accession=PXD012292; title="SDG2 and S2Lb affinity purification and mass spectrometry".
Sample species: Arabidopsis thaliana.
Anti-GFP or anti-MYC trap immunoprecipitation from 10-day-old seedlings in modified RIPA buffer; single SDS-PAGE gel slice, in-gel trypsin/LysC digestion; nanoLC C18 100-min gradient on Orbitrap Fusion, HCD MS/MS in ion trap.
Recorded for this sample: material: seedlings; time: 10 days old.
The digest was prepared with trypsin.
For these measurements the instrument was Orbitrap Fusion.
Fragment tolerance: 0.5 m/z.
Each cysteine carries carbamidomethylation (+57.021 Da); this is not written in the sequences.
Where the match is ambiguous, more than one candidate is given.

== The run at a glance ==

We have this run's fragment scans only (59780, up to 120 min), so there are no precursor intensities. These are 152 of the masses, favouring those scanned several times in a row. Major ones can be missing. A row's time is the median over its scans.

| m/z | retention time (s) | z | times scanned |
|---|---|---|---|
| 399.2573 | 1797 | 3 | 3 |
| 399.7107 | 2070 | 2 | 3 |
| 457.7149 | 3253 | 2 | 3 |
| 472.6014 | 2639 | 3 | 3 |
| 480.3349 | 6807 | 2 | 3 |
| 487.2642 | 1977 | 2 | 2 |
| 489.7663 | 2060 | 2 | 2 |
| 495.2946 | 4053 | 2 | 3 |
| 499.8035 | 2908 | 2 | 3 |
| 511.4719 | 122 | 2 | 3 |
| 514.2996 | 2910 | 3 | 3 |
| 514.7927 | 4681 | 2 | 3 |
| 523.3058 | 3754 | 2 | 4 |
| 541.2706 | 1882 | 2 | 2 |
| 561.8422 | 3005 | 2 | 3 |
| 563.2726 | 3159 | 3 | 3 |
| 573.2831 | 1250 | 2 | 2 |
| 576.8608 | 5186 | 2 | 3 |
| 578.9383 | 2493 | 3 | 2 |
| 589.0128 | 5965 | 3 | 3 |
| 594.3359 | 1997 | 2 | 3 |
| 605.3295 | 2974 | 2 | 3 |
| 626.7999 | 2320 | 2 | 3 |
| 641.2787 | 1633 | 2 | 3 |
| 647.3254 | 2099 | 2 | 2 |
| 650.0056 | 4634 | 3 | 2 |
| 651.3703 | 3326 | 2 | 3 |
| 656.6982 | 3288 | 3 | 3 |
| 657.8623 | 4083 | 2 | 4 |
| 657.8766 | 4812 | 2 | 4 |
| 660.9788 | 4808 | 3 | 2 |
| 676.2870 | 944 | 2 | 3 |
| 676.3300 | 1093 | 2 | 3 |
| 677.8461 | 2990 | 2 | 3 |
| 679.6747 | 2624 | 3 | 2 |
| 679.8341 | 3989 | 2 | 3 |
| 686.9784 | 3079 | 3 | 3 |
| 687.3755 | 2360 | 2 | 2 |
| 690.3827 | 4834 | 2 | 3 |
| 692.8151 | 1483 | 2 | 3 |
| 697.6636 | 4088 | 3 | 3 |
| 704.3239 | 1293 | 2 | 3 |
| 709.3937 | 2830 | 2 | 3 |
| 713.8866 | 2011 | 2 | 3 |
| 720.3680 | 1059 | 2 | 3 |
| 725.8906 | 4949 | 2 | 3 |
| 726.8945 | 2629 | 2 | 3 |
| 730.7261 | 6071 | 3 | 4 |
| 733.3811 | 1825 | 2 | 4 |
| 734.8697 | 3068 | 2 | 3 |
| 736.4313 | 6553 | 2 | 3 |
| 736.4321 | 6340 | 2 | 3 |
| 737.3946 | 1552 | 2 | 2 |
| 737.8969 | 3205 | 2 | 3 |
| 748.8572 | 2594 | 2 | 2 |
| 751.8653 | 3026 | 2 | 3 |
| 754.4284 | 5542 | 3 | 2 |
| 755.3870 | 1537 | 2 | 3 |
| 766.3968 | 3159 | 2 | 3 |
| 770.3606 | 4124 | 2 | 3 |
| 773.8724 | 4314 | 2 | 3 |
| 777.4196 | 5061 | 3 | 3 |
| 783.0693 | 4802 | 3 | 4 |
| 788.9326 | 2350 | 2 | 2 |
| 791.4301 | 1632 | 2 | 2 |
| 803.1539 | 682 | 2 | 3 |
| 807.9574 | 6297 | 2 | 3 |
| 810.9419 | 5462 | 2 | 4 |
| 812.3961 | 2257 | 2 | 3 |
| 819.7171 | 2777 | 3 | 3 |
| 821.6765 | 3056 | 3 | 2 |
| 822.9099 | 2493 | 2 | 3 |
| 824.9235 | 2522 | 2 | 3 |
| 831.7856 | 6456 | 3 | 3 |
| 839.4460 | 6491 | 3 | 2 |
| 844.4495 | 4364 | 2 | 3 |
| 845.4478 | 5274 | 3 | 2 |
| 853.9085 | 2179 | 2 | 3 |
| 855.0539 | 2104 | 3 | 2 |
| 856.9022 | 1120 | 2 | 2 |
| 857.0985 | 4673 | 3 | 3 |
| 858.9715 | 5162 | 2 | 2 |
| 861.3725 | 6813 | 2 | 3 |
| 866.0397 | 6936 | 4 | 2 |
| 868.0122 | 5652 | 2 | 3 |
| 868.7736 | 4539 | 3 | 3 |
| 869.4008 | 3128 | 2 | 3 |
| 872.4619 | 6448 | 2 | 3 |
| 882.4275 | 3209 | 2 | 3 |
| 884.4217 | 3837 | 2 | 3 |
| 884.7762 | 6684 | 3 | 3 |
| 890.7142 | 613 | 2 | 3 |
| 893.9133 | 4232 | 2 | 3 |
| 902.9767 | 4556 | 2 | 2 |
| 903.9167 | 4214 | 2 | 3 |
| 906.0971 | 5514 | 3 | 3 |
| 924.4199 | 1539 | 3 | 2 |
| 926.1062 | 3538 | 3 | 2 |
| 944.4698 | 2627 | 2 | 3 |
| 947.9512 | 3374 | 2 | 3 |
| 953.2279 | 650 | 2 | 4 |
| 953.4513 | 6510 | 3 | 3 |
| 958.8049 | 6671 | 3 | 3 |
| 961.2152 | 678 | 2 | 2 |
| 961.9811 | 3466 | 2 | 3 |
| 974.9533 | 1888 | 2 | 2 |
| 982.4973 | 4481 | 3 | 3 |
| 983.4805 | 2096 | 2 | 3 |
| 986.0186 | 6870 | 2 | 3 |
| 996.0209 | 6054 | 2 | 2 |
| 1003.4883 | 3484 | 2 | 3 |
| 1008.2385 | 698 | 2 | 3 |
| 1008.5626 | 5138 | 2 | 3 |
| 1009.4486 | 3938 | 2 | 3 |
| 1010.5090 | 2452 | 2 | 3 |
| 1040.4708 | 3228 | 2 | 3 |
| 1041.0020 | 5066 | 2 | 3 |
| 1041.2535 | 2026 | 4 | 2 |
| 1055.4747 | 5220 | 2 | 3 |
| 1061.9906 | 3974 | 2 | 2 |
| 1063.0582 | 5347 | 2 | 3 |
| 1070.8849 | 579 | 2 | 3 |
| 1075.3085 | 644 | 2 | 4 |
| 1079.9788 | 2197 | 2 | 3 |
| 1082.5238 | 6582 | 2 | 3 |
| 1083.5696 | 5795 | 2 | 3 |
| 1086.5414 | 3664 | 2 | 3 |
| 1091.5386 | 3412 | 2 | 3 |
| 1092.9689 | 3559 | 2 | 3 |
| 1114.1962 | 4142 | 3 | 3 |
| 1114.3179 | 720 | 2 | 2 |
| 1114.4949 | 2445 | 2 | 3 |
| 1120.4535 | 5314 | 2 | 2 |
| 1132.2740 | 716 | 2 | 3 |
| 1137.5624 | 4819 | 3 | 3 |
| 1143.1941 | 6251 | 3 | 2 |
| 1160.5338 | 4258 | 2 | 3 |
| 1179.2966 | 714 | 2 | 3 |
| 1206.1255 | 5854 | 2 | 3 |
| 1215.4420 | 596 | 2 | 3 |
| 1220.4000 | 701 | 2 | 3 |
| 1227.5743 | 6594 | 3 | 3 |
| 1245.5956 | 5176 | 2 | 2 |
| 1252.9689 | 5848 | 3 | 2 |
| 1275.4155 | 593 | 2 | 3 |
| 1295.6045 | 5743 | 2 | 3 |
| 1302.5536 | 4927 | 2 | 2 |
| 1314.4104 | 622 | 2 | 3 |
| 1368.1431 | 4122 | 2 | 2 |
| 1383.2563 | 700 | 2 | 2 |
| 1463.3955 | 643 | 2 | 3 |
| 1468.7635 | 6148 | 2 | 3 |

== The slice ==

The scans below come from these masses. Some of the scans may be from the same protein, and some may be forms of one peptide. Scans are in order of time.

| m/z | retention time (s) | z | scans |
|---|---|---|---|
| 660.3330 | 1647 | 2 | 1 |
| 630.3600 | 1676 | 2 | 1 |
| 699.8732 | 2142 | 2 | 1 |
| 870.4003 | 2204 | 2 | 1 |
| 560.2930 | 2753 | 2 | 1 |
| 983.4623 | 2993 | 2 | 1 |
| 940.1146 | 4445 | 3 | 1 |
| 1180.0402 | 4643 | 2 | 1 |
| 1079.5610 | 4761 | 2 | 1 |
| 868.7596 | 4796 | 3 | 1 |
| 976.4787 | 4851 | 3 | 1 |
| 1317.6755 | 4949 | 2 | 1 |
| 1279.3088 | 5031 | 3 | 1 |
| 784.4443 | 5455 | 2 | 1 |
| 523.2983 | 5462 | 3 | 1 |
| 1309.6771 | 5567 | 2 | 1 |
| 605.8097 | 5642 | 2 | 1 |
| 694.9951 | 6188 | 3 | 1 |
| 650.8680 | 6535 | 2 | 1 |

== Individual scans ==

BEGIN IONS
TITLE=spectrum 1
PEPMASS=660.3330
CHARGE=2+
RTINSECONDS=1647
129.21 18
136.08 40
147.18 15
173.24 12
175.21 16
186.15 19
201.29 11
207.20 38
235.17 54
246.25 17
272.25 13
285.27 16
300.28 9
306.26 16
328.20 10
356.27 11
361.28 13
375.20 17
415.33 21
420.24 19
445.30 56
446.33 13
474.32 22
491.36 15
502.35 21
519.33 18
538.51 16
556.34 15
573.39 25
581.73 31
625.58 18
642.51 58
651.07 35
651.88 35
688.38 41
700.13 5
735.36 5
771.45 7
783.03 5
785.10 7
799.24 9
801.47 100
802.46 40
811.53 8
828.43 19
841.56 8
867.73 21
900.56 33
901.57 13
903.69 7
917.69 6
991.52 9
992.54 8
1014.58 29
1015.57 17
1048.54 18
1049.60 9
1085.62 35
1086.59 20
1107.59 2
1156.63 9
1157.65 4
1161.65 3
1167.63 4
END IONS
Assignments:
y1 147.18
y5 445.30
y6 573.39
y7 688.38
y8 801.47
y9 900.56
y10 1014.58
y11 1085.62
y12 1156.63
b2 235.17
b3 306.26
b4 420.24
b5 519.33
b11 1086.59
y1-18 129.21
y6-17 556.34
b5-17 502.35
a2 207.20
a5 491.36
p-18^2+ 651.07
y5 13C 446.33
y8 13C 802.46
y9 13C 901.57
y10 13C 1015.57
y12 13C 1157.65
Peptide matches:
#1 YAANVIDQPGGSK [99%]
From: hypothetical protein (AT9943_LOCUS14366, A0A7G2EX51)

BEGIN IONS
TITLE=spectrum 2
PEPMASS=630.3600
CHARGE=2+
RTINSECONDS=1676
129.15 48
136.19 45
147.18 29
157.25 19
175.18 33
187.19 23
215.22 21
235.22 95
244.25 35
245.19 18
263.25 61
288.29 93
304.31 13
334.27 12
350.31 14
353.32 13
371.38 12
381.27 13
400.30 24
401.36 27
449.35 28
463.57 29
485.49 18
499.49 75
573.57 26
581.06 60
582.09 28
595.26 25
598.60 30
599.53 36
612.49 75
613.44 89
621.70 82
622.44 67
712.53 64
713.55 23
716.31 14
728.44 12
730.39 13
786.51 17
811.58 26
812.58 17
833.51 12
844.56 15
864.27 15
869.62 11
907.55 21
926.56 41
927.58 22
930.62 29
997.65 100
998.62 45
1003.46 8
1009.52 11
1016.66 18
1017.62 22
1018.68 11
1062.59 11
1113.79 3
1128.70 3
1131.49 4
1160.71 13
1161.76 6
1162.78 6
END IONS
Assignments:
y1 147.18
y2 244.25
y3 400.30
y5 598.60
y6 712.53
y7 811.58
y8 926.56
y9 997.65
y10 1160.71
y10^2+ 581.06
b2 263.25
b3 334.27
b4 449.35
b9 1016.66
b10 1113.79
y1-18 129.15
a2 235.22
y4 or y9^2+ 499.49
p-18^2+ 621.70
Y immonium 136.19
y6 13C 713.55
y7 13C 812.58
y8 13C 927.58
y9 13C 998.62
y10 13C 1161.76
Peptide matches:
#1 VYADVNVVRPK [99%]
From: Casein kinase II subunit alpha-4, chloroplastic (CKA4, O64816)

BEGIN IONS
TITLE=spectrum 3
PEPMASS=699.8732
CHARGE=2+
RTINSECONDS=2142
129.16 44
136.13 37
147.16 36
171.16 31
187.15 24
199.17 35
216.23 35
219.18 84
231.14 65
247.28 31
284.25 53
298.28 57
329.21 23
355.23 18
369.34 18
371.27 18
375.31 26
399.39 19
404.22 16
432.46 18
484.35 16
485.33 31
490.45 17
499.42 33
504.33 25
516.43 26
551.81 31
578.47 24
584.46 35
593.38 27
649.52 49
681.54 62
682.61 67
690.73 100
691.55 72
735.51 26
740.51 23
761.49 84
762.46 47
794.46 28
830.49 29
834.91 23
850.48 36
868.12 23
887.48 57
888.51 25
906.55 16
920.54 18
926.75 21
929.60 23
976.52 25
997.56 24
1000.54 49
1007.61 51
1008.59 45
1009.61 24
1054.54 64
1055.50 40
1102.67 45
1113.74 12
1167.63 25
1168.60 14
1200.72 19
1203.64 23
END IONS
Assignments:
y1 147.16
y3 375.31
y6 740.51
y7 887.48
y8 1000.54
y9 1113.74
y10 1200.72
y11^2+ 649.52
b2 199.17
b4 399.39
y1-18 129.16
y5-18 593.38
a2 171.16
a4 371.27
a5 484.35
p-18^2+ 690.73
y7 13C 888.51
Peptide matches:
#1 TPSLIFEHVNNK [99%]
From: Casein kinase II subunit alpha-4, chloroplastic (CKA4, O64816)

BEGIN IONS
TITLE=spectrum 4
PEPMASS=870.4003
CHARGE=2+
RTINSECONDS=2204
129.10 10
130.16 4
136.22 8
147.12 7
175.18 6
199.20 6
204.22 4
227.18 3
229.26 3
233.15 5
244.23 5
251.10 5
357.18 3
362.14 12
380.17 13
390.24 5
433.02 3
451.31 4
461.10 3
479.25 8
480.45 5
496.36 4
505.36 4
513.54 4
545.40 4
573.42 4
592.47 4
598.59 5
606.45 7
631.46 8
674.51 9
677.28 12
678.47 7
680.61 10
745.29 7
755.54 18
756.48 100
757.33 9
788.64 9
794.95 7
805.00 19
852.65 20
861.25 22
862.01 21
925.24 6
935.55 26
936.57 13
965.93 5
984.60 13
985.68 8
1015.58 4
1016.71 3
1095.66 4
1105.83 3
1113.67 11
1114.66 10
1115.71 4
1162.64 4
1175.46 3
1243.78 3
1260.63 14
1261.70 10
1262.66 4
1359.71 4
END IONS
Assignments:
y1 147.12
y3 390.24
y4 505.36
y5 606.45
y6 677.28
y9 984.60
y10 1113.67
y11 1260.63
y12 1359.71
y12^2+ 680.61
y14^2+ 788.64
b2 251.10
b3 380.17
b4 479.25
b6 755.54
y1-18 129.10
y10-18 1095.66
b2-18 233.15
b3-18 362.14
b4-18 461.10
a4 451.31
p-18^2+ 861.25
y9 13C 985.68
y11 13C 1261.70
Peptide matches:
#1 YSEVFEGIHATDNEK isolated at M+1 [99%]
From: Casein kinase II subunit alpha-4, chloroplastic (CKA4, O64816)

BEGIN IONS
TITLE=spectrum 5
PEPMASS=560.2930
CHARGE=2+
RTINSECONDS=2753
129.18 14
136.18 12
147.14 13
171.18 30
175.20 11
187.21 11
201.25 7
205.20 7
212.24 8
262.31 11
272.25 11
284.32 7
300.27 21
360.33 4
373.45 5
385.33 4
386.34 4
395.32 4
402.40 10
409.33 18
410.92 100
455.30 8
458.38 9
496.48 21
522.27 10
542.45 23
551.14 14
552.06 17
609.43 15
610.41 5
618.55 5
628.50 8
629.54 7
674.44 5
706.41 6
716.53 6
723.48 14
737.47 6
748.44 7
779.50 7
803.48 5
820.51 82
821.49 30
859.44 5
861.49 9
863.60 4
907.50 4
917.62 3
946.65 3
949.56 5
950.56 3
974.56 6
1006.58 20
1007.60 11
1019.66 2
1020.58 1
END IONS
Assignments:
y1 175.20
y2 262.31
y3 409.33
y4 522.27
y5 609.43
y6 723.48
y7 820.51
y7^2+ 410.92
y8 949.56
y9 1006.58
b2 171.18
b3 300.27
y6-17 706.41
y7-17 803.48
a3 272.25
a9 917.62
y5 13C 610.41
y7 13C 821.49
y8 13C 950.56
y9 13C 1007.60
Peptide matches:
#1 LGEPNSLFSR [99%]
From: hypothetical protein (AT9943_LOCUS14366, A0A7G2EX51)

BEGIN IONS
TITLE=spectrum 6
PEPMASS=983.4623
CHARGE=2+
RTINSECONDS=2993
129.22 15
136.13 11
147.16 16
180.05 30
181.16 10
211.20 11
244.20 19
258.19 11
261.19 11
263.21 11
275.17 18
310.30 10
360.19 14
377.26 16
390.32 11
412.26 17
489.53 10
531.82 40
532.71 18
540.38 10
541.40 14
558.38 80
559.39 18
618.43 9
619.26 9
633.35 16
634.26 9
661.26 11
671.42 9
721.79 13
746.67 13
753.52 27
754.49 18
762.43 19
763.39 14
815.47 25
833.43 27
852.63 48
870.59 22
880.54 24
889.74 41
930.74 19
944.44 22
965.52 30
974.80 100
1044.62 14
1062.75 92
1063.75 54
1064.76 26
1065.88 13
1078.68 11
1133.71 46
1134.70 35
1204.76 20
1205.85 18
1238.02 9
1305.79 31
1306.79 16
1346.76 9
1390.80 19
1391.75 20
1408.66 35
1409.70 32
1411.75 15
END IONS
Assignments:
y1 147.16
y2 275.17
y4 558.38
y5 671.42
y9 1133.71
y10 1204.76
y11 1305.79
y14^2+ 852.63
b2 263.21
b5 661.26
b6 762.43
b7 833.43
b12 1408.66
b13^2+ 753.52
y1-18 129.22
y2-17 258.19
y4-18 540.38
y4-17 541.40
b7-18 815.47
b12-18 1390.80
a5 633.35
p-18^2+ 974.80
Y immonium 136.13
y4 13C 559.39
y9 13C 1134.70
y10 13C 1205.85
y11 13C 1306.79
b12 13C 1409.70
Peptide matches:
#1 VYCTHTAPDYSLPWQK [99%]
From: Protease Do-like 2, chloroplastic (DEGP2, O82261)

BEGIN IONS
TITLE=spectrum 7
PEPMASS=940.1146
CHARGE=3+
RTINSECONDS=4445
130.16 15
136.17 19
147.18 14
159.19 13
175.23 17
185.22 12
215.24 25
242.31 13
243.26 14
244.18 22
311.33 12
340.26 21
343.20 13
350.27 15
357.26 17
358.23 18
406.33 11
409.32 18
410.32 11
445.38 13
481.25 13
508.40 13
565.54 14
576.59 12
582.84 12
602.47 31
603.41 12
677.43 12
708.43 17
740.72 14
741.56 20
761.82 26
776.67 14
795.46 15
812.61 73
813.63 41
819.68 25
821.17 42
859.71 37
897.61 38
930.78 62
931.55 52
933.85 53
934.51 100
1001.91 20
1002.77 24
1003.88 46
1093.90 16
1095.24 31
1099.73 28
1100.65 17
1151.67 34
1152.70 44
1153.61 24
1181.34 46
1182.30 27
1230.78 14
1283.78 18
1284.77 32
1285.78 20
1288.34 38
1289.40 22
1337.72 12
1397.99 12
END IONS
Assignments:
y1 175.23
y4 406.33
y6 602.47
y8 812.61
y10 1099.73
y14^2+ 776.67
y18^2+ 1001.91
y19^2+ 1095.24
y20^2+ 1152.70
y21^2+ 1181.34
y22^2+ 1230.78
y22^3+ 821.17
y23^2+ 1288.34
b2 243.26
b3 358.23
b12 1337.72
b17^2+ 1003.88
b3-18 340.26
a2 215.24
b14^2+ or y8-17 795.46
W immonium 159.19
y6 13C 603.41
y8 13C 813.63
y10 13C 1100.65
Peptide matches:
#1 EIDVGDWHSNLAHDEWTPLPVSGSR isolated at M+1 [99%]
From: At5g04420 (T32M21_20, Q9LZ83)

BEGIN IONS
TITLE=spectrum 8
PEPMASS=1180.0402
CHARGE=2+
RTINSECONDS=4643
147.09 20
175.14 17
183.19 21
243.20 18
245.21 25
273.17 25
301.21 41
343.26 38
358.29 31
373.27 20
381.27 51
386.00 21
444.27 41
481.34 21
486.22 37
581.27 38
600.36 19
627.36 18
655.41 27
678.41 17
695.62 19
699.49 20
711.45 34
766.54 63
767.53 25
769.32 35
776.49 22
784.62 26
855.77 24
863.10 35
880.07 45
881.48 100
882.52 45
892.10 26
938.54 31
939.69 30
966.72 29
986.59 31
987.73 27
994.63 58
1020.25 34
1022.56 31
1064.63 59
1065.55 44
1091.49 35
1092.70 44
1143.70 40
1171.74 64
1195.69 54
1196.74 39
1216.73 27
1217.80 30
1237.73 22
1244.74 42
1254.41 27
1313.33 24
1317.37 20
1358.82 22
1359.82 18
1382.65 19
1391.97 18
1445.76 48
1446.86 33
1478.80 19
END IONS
Assignments: nothing assigned
Peptide matches: no reliable match

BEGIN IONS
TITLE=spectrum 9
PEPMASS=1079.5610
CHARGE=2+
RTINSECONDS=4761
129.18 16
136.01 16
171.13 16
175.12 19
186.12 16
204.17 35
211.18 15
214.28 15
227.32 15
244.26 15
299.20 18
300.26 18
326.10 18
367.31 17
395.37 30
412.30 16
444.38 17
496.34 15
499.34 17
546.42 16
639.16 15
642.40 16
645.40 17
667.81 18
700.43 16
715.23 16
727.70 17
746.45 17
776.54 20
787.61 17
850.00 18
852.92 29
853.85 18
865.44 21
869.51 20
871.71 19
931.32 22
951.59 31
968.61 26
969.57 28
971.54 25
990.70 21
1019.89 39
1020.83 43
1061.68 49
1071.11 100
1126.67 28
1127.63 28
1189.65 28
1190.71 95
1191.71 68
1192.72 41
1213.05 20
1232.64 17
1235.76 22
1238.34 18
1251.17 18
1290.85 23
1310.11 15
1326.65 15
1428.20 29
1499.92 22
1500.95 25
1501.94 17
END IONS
Assignments:
y1 175.12
y6 776.54
y10 1190.71
y11^2+ 645.40
y13 1499.92
b3 299.20
b4 412.30
b5 499.34
b8 869.51
b9 968.61
b12 1235.76
b4-17 395.37
b6-17 642.40
b9-17 951.59
a2 214.28
Y immonium 136.01
y10 13C 1191.71
y13 13C 1500.95
Peptide matches:
#1 QIGISCPIVPGIM[Oxidation]PINNYR [99%]
From: Methylenetetrahydrofolate reductase (NADH) 2 (MTHFR2, O80585)

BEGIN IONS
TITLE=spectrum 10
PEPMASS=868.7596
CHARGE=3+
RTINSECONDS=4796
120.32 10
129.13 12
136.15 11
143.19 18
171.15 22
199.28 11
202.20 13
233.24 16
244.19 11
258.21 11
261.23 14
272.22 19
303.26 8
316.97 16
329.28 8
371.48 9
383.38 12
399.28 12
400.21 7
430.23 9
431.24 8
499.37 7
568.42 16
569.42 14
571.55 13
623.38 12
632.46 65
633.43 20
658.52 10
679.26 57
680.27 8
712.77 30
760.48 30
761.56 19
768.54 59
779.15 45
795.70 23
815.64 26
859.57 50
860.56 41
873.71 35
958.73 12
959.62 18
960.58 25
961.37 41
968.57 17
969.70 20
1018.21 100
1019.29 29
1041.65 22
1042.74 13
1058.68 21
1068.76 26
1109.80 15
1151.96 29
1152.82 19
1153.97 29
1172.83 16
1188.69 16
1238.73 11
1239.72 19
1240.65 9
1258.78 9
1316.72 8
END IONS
Assignments:
y5 632.46
y5^2+ 316.97
y6 760.48
y7 859.57
y8 958.73
b3 329.28
b9 1041.65
b10 1188.69
b11^2+ 623.38
b12 1316.72
b16^2+ 873.71
F immonium 120.32
y5 13C 633.43
y6 13C 761.56
b9 13C 1042.74
Peptide matches:
#1 AQEMFAHLLFGADTNVVQPM[Oxidation]NVR [90%]
From: GDSL esterase/lipase 22 (GLL22, Q1H583)

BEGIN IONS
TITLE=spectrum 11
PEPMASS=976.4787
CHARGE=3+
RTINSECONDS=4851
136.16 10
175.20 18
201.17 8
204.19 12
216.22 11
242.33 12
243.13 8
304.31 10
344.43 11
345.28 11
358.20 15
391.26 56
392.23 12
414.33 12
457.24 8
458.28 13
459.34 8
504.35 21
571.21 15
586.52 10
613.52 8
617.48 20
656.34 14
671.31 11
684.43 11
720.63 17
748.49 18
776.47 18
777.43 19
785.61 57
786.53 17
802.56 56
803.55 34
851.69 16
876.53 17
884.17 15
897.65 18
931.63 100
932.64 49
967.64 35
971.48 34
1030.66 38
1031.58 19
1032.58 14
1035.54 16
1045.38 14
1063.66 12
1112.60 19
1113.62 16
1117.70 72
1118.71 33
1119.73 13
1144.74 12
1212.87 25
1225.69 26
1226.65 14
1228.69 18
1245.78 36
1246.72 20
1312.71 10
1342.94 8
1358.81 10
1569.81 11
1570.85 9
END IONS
Assignments:
y1 175.20
y2 304.31
y3 391.26
y4 504.35
y5 617.48
y7 802.56
y8 931.63
y9 1030.66
y10 1117.70
y11 1245.78
y12 1358.81
b3 358.20
b4 457.24
b10 1112.60
b11 1225.69
b11^2+ 613.52
b12 1312.71
b14 1569.81
b14^2+ 785.61
b19^2+ 1063.66
b22^2+ 1212.87
y11-17 1228.69
b14-18^2+ 776.47
a2 201.17
y3 13C 392.23
y7 13C 803.55
y8 13C 932.64
y9 13C 1031.58
b10 13C 1113.62
y10 13C 1118.71
b11 13C 1226.65
y11 13C 1246.72
b14 13C 1570.85
Peptide matches:
#1 IDEVNSSHTELSQELQSVEGQLISER [99%]
From: At5g04420 (T32M21_20, Q9LZ83)

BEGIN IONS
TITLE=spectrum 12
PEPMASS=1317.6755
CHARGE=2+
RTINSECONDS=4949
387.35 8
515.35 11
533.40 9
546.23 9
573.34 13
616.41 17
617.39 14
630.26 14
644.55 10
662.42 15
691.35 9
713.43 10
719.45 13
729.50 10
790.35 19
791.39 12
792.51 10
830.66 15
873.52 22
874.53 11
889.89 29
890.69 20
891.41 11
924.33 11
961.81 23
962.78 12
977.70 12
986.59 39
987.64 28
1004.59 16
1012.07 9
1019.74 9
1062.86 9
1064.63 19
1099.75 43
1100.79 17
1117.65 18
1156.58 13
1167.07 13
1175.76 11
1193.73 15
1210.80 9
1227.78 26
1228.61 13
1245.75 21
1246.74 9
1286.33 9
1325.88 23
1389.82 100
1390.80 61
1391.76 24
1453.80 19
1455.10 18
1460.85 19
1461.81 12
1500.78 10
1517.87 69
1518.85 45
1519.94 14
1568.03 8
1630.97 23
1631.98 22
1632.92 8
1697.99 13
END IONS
Assignments:
y5 616.41
y6 729.50
y7 830.66
y8 977.70
y9 1064.63
y10 1193.73
y12 1389.82
y13 1460.85
y14 1517.87
y15 1630.97
b6 533.40
b7 662.42
b8 719.45
b9 790.35
b10 891.41
b11 1004.59
b12 1117.65
b14 1245.75
b6-18 515.35
b10-18 873.52
b11-18 986.59
b12-18 1099.75
b14-18 1227.78
a8 691.35
b9 13C 791.39
b10-18 13C 874.53
b11-18 13C 987.64
b12-18 13C 1100.79
b14-18 13C 1228.61
b14 13C 1246.74
y12 13C 1390.80
y13 13C 1461.81
y14 13C 1518.85
y15 13C 1631.98
Peptide matches:
#1 GASFAVEGATLLGAPVESM[Oxidation]TLNQQVK [99%]
From: GDSL esterase/lipase 22 (GLL22, Q1H583)

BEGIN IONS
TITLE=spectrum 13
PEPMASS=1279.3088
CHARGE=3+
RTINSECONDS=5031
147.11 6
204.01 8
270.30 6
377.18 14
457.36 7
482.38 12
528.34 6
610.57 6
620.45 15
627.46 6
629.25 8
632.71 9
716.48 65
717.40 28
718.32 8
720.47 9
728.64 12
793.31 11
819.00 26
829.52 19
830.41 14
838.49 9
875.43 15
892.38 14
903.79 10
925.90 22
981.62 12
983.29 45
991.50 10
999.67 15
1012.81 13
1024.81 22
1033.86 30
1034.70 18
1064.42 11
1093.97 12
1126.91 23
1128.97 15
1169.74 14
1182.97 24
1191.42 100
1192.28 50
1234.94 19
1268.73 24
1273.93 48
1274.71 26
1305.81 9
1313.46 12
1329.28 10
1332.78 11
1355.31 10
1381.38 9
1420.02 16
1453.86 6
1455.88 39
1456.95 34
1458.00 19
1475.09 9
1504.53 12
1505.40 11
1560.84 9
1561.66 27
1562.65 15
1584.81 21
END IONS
Assignments:
y3 377.18
y6 716.48
y7 829.52
y9 999.67
y13 1455.88
y13^2+ 728.64
y14 1584.81
y14^2+ 793.31
y25^2+ 1381.38
b2 270.30
b4 482.38
b12 1332.78
b16^2+ 875.43
b17^2+ 925.90
b18^2+ 983.29
b19^2+ 1033.86
b20^2+ 1126.91
b21^2+ 1191.42
b24^3+ 903.79
b27^2+ 1504.53
b28^2+ 1560.84
y9-18 981.62
b19-18^2+ 1024.81
y6 13C 717.40
y13 13C 1456.95
Peptide matches:
#1 RIPDLHQNTSIGSTDITDTWEPTEEGLLPLETTR [99%]
From: DNA/RNA-binding protein Alba-like domain-containing protein (AN1_LOCUS6637, A0A654EPD5)

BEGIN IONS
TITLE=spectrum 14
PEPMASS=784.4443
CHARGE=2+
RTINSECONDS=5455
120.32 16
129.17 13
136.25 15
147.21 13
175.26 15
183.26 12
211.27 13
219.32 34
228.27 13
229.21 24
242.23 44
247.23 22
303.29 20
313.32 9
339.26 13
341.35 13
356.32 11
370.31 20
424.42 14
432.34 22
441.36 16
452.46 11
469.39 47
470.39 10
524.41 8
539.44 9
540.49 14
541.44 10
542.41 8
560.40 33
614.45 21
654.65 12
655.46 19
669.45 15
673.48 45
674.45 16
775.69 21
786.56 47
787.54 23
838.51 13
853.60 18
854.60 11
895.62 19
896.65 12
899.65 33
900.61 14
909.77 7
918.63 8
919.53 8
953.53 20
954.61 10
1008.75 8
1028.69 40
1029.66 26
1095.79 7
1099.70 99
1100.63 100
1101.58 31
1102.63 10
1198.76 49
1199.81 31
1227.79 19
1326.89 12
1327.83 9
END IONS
Assignments:
y1 175.26
y3 303.29
y4 432.34
y5 560.40
y6 673.48
y7 786.56
y8 899.65
y9 1028.69
y10 1099.70
y11 1198.76
y12 1326.89
b2 129.17
b3 242.23
b4 370.31
b5 469.39
b6 540.49
b7 669.45
b9 895.62
b10 1008.75
y2-18 228.27
y2-17 229.21
y6-18 655.46
b5-17 452.46
a5 441.36
p-18^2+ 775.69
b5 13C 470.39
y6 13C 674.45
y7 13C 787.54
b9 13C 896.65
y8 13C 900.61
y9 13C 1029.66
y11 13C 1199.81
y12 13C 1327.83
Peptide matches:
#1 GAIQVAELLLQEGAR [99%]
From: Protein S-acyltransferase 24 (PAT24, Q52T38)

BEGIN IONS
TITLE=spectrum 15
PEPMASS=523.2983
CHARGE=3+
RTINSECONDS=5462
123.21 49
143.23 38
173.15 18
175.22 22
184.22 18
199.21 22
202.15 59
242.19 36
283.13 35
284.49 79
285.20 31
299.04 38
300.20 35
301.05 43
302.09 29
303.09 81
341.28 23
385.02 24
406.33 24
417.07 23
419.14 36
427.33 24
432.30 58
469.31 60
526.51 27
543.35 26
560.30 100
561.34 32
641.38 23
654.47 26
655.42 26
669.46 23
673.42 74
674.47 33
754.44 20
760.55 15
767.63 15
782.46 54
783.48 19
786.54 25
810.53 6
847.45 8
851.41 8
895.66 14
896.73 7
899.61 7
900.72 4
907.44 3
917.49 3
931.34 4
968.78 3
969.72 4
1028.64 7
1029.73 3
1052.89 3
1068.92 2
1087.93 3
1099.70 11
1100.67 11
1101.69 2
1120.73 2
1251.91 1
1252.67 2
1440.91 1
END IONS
The same neutral mass as scan 14, at another charge and at about the same time. Shared peaks include that scan's y3, y4, y5, y6, y7, y8, y9 and y10.
Assignments:
y1 175.22
y3 303.09
y4 432.30
y5 560.30
y6 673.42
y7 786.54
y8 899.61
y9 1028.64
y10 1099.70
b3 242.19
b5 469.31
b7 669.46
b8 782.46
b9 895.66
y3-18 285.20
y5-17 543.35
a7 641.38
a8 754.44
y5 13C 561.34
y6 13C 674.47
b8 13C 783.48
b9 13C 896.73
y8 13C 900.72
y9 13C 1029.73
Peptide matches:
#1 GAIQVAELLLQEGAR [99%]
From: Protein S-acyltransferase 24 (PAT24, Q52T38)

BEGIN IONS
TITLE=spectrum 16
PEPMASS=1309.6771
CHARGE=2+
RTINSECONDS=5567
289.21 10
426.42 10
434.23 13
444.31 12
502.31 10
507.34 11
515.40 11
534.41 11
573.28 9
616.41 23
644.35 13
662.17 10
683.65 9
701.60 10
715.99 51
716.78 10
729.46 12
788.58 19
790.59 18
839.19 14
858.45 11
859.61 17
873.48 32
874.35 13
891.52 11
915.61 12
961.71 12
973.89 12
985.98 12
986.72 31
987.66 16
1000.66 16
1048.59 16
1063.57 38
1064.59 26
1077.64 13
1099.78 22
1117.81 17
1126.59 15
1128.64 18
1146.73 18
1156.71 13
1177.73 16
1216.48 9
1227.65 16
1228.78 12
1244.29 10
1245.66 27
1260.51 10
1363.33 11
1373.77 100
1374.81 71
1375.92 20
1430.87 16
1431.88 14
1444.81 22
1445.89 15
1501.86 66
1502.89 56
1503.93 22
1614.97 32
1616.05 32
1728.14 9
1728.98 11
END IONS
Against scan 12, this peptide measures about 16.00 Da lighter. The peaks in common include that scan's b9, b10, b12, b14, y5 and y6. Moved by the same mass: scan 12's y8 to 961.71, y9 to 1048.59, y10 to 1177.73, y12 to 1373.77, y13 to 1444.81.
Assignments:
y4 502.31
y5 616.41
y6 729.46
y8 961.71
y9 1048.59
y10 1177.73
y12 1373.77
y13 1444.81
y14 1501.86
y15 1614.97
y16 1728.14
y22^2+ 1128.64
b5 434.23
b9 790.59
b10 891.52
b12 1117.81
b14 1245.66
b6-18 515.40
b7-18 644.35
b10-18 873.48
b12-18 1099.78
b13-18 1156.71
b14-18 1227.65
a13 1146.73
b10-18 13C 874.35
b14-18 13C 1228.78
y12 13C 1374.81
y13 13C 1445.89
y14 13C 1502.89
y15 13C 1616.05
y16 13C 1728.98
Peptide matches:
#1 GASFAVEGATLLGAPVESMTLNQQVK [99%]
From: GDSL esterase/lipase 22 (GLL22, Q1H583)

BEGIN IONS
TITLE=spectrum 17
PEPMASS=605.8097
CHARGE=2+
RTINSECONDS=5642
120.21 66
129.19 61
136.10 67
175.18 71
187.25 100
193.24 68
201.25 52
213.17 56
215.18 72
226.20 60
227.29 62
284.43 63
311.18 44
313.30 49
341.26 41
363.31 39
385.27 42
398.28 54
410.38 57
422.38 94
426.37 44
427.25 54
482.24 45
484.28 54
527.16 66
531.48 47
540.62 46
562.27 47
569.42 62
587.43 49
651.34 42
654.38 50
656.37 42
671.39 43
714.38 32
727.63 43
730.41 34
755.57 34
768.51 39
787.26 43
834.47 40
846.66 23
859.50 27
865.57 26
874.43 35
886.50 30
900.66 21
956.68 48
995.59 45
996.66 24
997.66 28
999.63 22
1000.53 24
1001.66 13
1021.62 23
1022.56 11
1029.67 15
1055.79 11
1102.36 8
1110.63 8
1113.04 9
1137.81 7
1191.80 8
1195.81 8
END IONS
Assignments: nothing assigned
Peptide matches: no peptide assigned

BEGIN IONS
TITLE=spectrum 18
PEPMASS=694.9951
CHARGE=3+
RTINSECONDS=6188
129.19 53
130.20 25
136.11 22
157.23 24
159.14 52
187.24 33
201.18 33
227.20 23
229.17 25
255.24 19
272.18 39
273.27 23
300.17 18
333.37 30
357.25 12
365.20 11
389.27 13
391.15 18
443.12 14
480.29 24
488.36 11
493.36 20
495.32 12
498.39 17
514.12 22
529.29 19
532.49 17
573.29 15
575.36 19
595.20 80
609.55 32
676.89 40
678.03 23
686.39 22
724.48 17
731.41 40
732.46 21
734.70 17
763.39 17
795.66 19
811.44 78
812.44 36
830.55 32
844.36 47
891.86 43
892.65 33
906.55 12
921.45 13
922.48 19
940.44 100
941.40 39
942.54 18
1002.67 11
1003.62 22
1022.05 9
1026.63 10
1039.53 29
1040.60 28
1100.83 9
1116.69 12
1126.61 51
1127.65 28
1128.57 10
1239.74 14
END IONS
Assignments:
y2 333.37
y3 480.29
y4 595.20
y5 724.48
y6 811.44
y7 940.44
y8 1039.53
y9 1126.61
y10 1239.74
y11^2+ 676.89
y15^2+ 906.55
b2 157.23
b3 272.18
b7 731.41
b8 844.36
y7-18 922.48
b5-18 529.29
a2 or y1-18 129.19
W immonium 159.14
b7 13C 732.46
y6 13C 812.44
y7 13C 941.40
y9 13C 1127.65
Peptide matches:
#1 GVDCDIALLSVESEDFWK [99%]
From: Protease Do-like 2, chloroplastic (DEGP2, O82261)

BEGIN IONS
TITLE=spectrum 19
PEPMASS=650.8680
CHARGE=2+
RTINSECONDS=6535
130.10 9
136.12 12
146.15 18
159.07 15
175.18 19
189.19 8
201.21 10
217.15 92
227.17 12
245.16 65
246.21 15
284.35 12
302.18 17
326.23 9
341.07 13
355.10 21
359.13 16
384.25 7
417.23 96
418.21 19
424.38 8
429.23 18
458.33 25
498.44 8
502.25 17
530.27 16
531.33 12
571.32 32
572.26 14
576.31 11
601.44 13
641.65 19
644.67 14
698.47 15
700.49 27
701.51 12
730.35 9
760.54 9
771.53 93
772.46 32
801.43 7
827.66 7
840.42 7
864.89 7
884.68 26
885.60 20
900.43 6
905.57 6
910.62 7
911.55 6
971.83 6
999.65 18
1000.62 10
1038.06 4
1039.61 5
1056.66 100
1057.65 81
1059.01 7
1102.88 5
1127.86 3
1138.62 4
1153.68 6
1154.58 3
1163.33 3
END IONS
Assignments:
y1 175.18
y4 458.33
y5 571.32
y6 700.49
y7 771.53
y8 884.68
y9 999.65
y10 1056.66
b2 245.16
b3 302.18
b4 417.23
b5 530.27
b6 601.44
b7 730.35
b9 900.43
y3-17 384.25
y10-17 1039.61
b2-18 227.17
a1 146.15
a2 217.15
a5 502.25
b4 13C 418.21
y5 13C 572.26
y6 13C 701.51
y7 13C 772.46
y9 13C 1000.62
y10 13C 1057.65
Peptide matches:
#1 [Delta:H(2)C(2)]-FAGDIAEIGIIR [70%]
From: Protease Do-like 2, chloroplastic (DEGP2, O82261), if the peptide is right

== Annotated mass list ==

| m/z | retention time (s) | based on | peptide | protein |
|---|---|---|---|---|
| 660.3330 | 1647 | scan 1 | YAANVIDQPGGSK | hypothetical protein (A0A7G2EX51) |
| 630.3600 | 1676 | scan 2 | VYADVNVVRPK | CKA4 |
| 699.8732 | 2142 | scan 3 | TPSLIFEHVNNK | CKA4 |
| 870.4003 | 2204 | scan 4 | YSEVFEGIHATDNEK isolated at M+1 | CKA4 |
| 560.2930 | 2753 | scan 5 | LGEPNSLFSR | hypothetical protein (A0A7G2EX51) |
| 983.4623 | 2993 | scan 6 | VYCTHTAPDYSLPWQK | DEGP2 |
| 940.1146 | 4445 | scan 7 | EIDVGDWHSNLAHDEWTPLPVSGSR isolated at M+1 | At5g04420 (Q9LZ83) |
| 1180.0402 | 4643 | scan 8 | unlabelled | - |
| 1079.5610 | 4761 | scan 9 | QIGISCPIVPGIM[Oxidation]PINNYR | MTHFR2 |
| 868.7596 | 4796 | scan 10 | AQEMFAHLLFGADTNVVQPM[Oxidation]NVR | GLL22 |
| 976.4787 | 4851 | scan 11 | IDEVNSSHTELSQELQSVEGQLISER | At5g04420 (Q9LZ83) |
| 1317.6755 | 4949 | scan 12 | GASFAVEGATLLGAPVESM[Oxidation]TLNQQVK | GLL22 |
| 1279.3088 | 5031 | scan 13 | RIPDLHQNTSIGSTDITDTWEPTEEGLLPLETTR | DNA/RNA-binding protein Alba-like domain-containing protein (A0A654EPD5) |
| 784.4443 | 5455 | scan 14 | GAIQVAELLLQEGAR | PAT24 |
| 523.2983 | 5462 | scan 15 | GAIQVAELLLQEGAR | PAT24 |
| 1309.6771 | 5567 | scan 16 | GASFAVEGATLLGAPVESMTLNQQVK | GLL22 |
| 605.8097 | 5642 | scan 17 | unlabelled | - |
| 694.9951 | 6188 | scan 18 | GVDCDIALLSVESEDFWK | DEGP2 |
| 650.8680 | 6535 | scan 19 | [Delta:H(2)C(2)]-FAGDIAEIGIIR (uncertain) | DEGP2, if the peptide is right |

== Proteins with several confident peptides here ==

- Scans 1 and 5: 2 peptides of hypothetical protein (AT9943_LOCUS14366, A0A7G2EX51). These scans cover residues 479-491 and 593-602 of its 960 residues.
- Scans 2, 3 and 4: 3 peptides of Casein kinase II subunit alpha-4, chloroplastic (CKA4, O64816). These scans cover residues 104-114, 143-157 and 201-212 of its 432 residues.
- Scans 6 and 18: 2 peptides of Protease Do-like 2, chloroplastic (DEGP2, O82261). These scans cover residues 121-136 and 186-203 of its 607 residues. Scan 19 may belong here too.
- Scans 7 and 11: 2 peptides of At5g04420 (T32M21_20, Q9LZ83). These scans cover residues 7-31 and 430-455 of its 514 residues.
- Scans 10, 12 and 16: 2 peptides of GDSL esterase/lipase 22 (GLL22, Q1H583). These scans cover residues 109-134 and 330-352 of its 391 residues.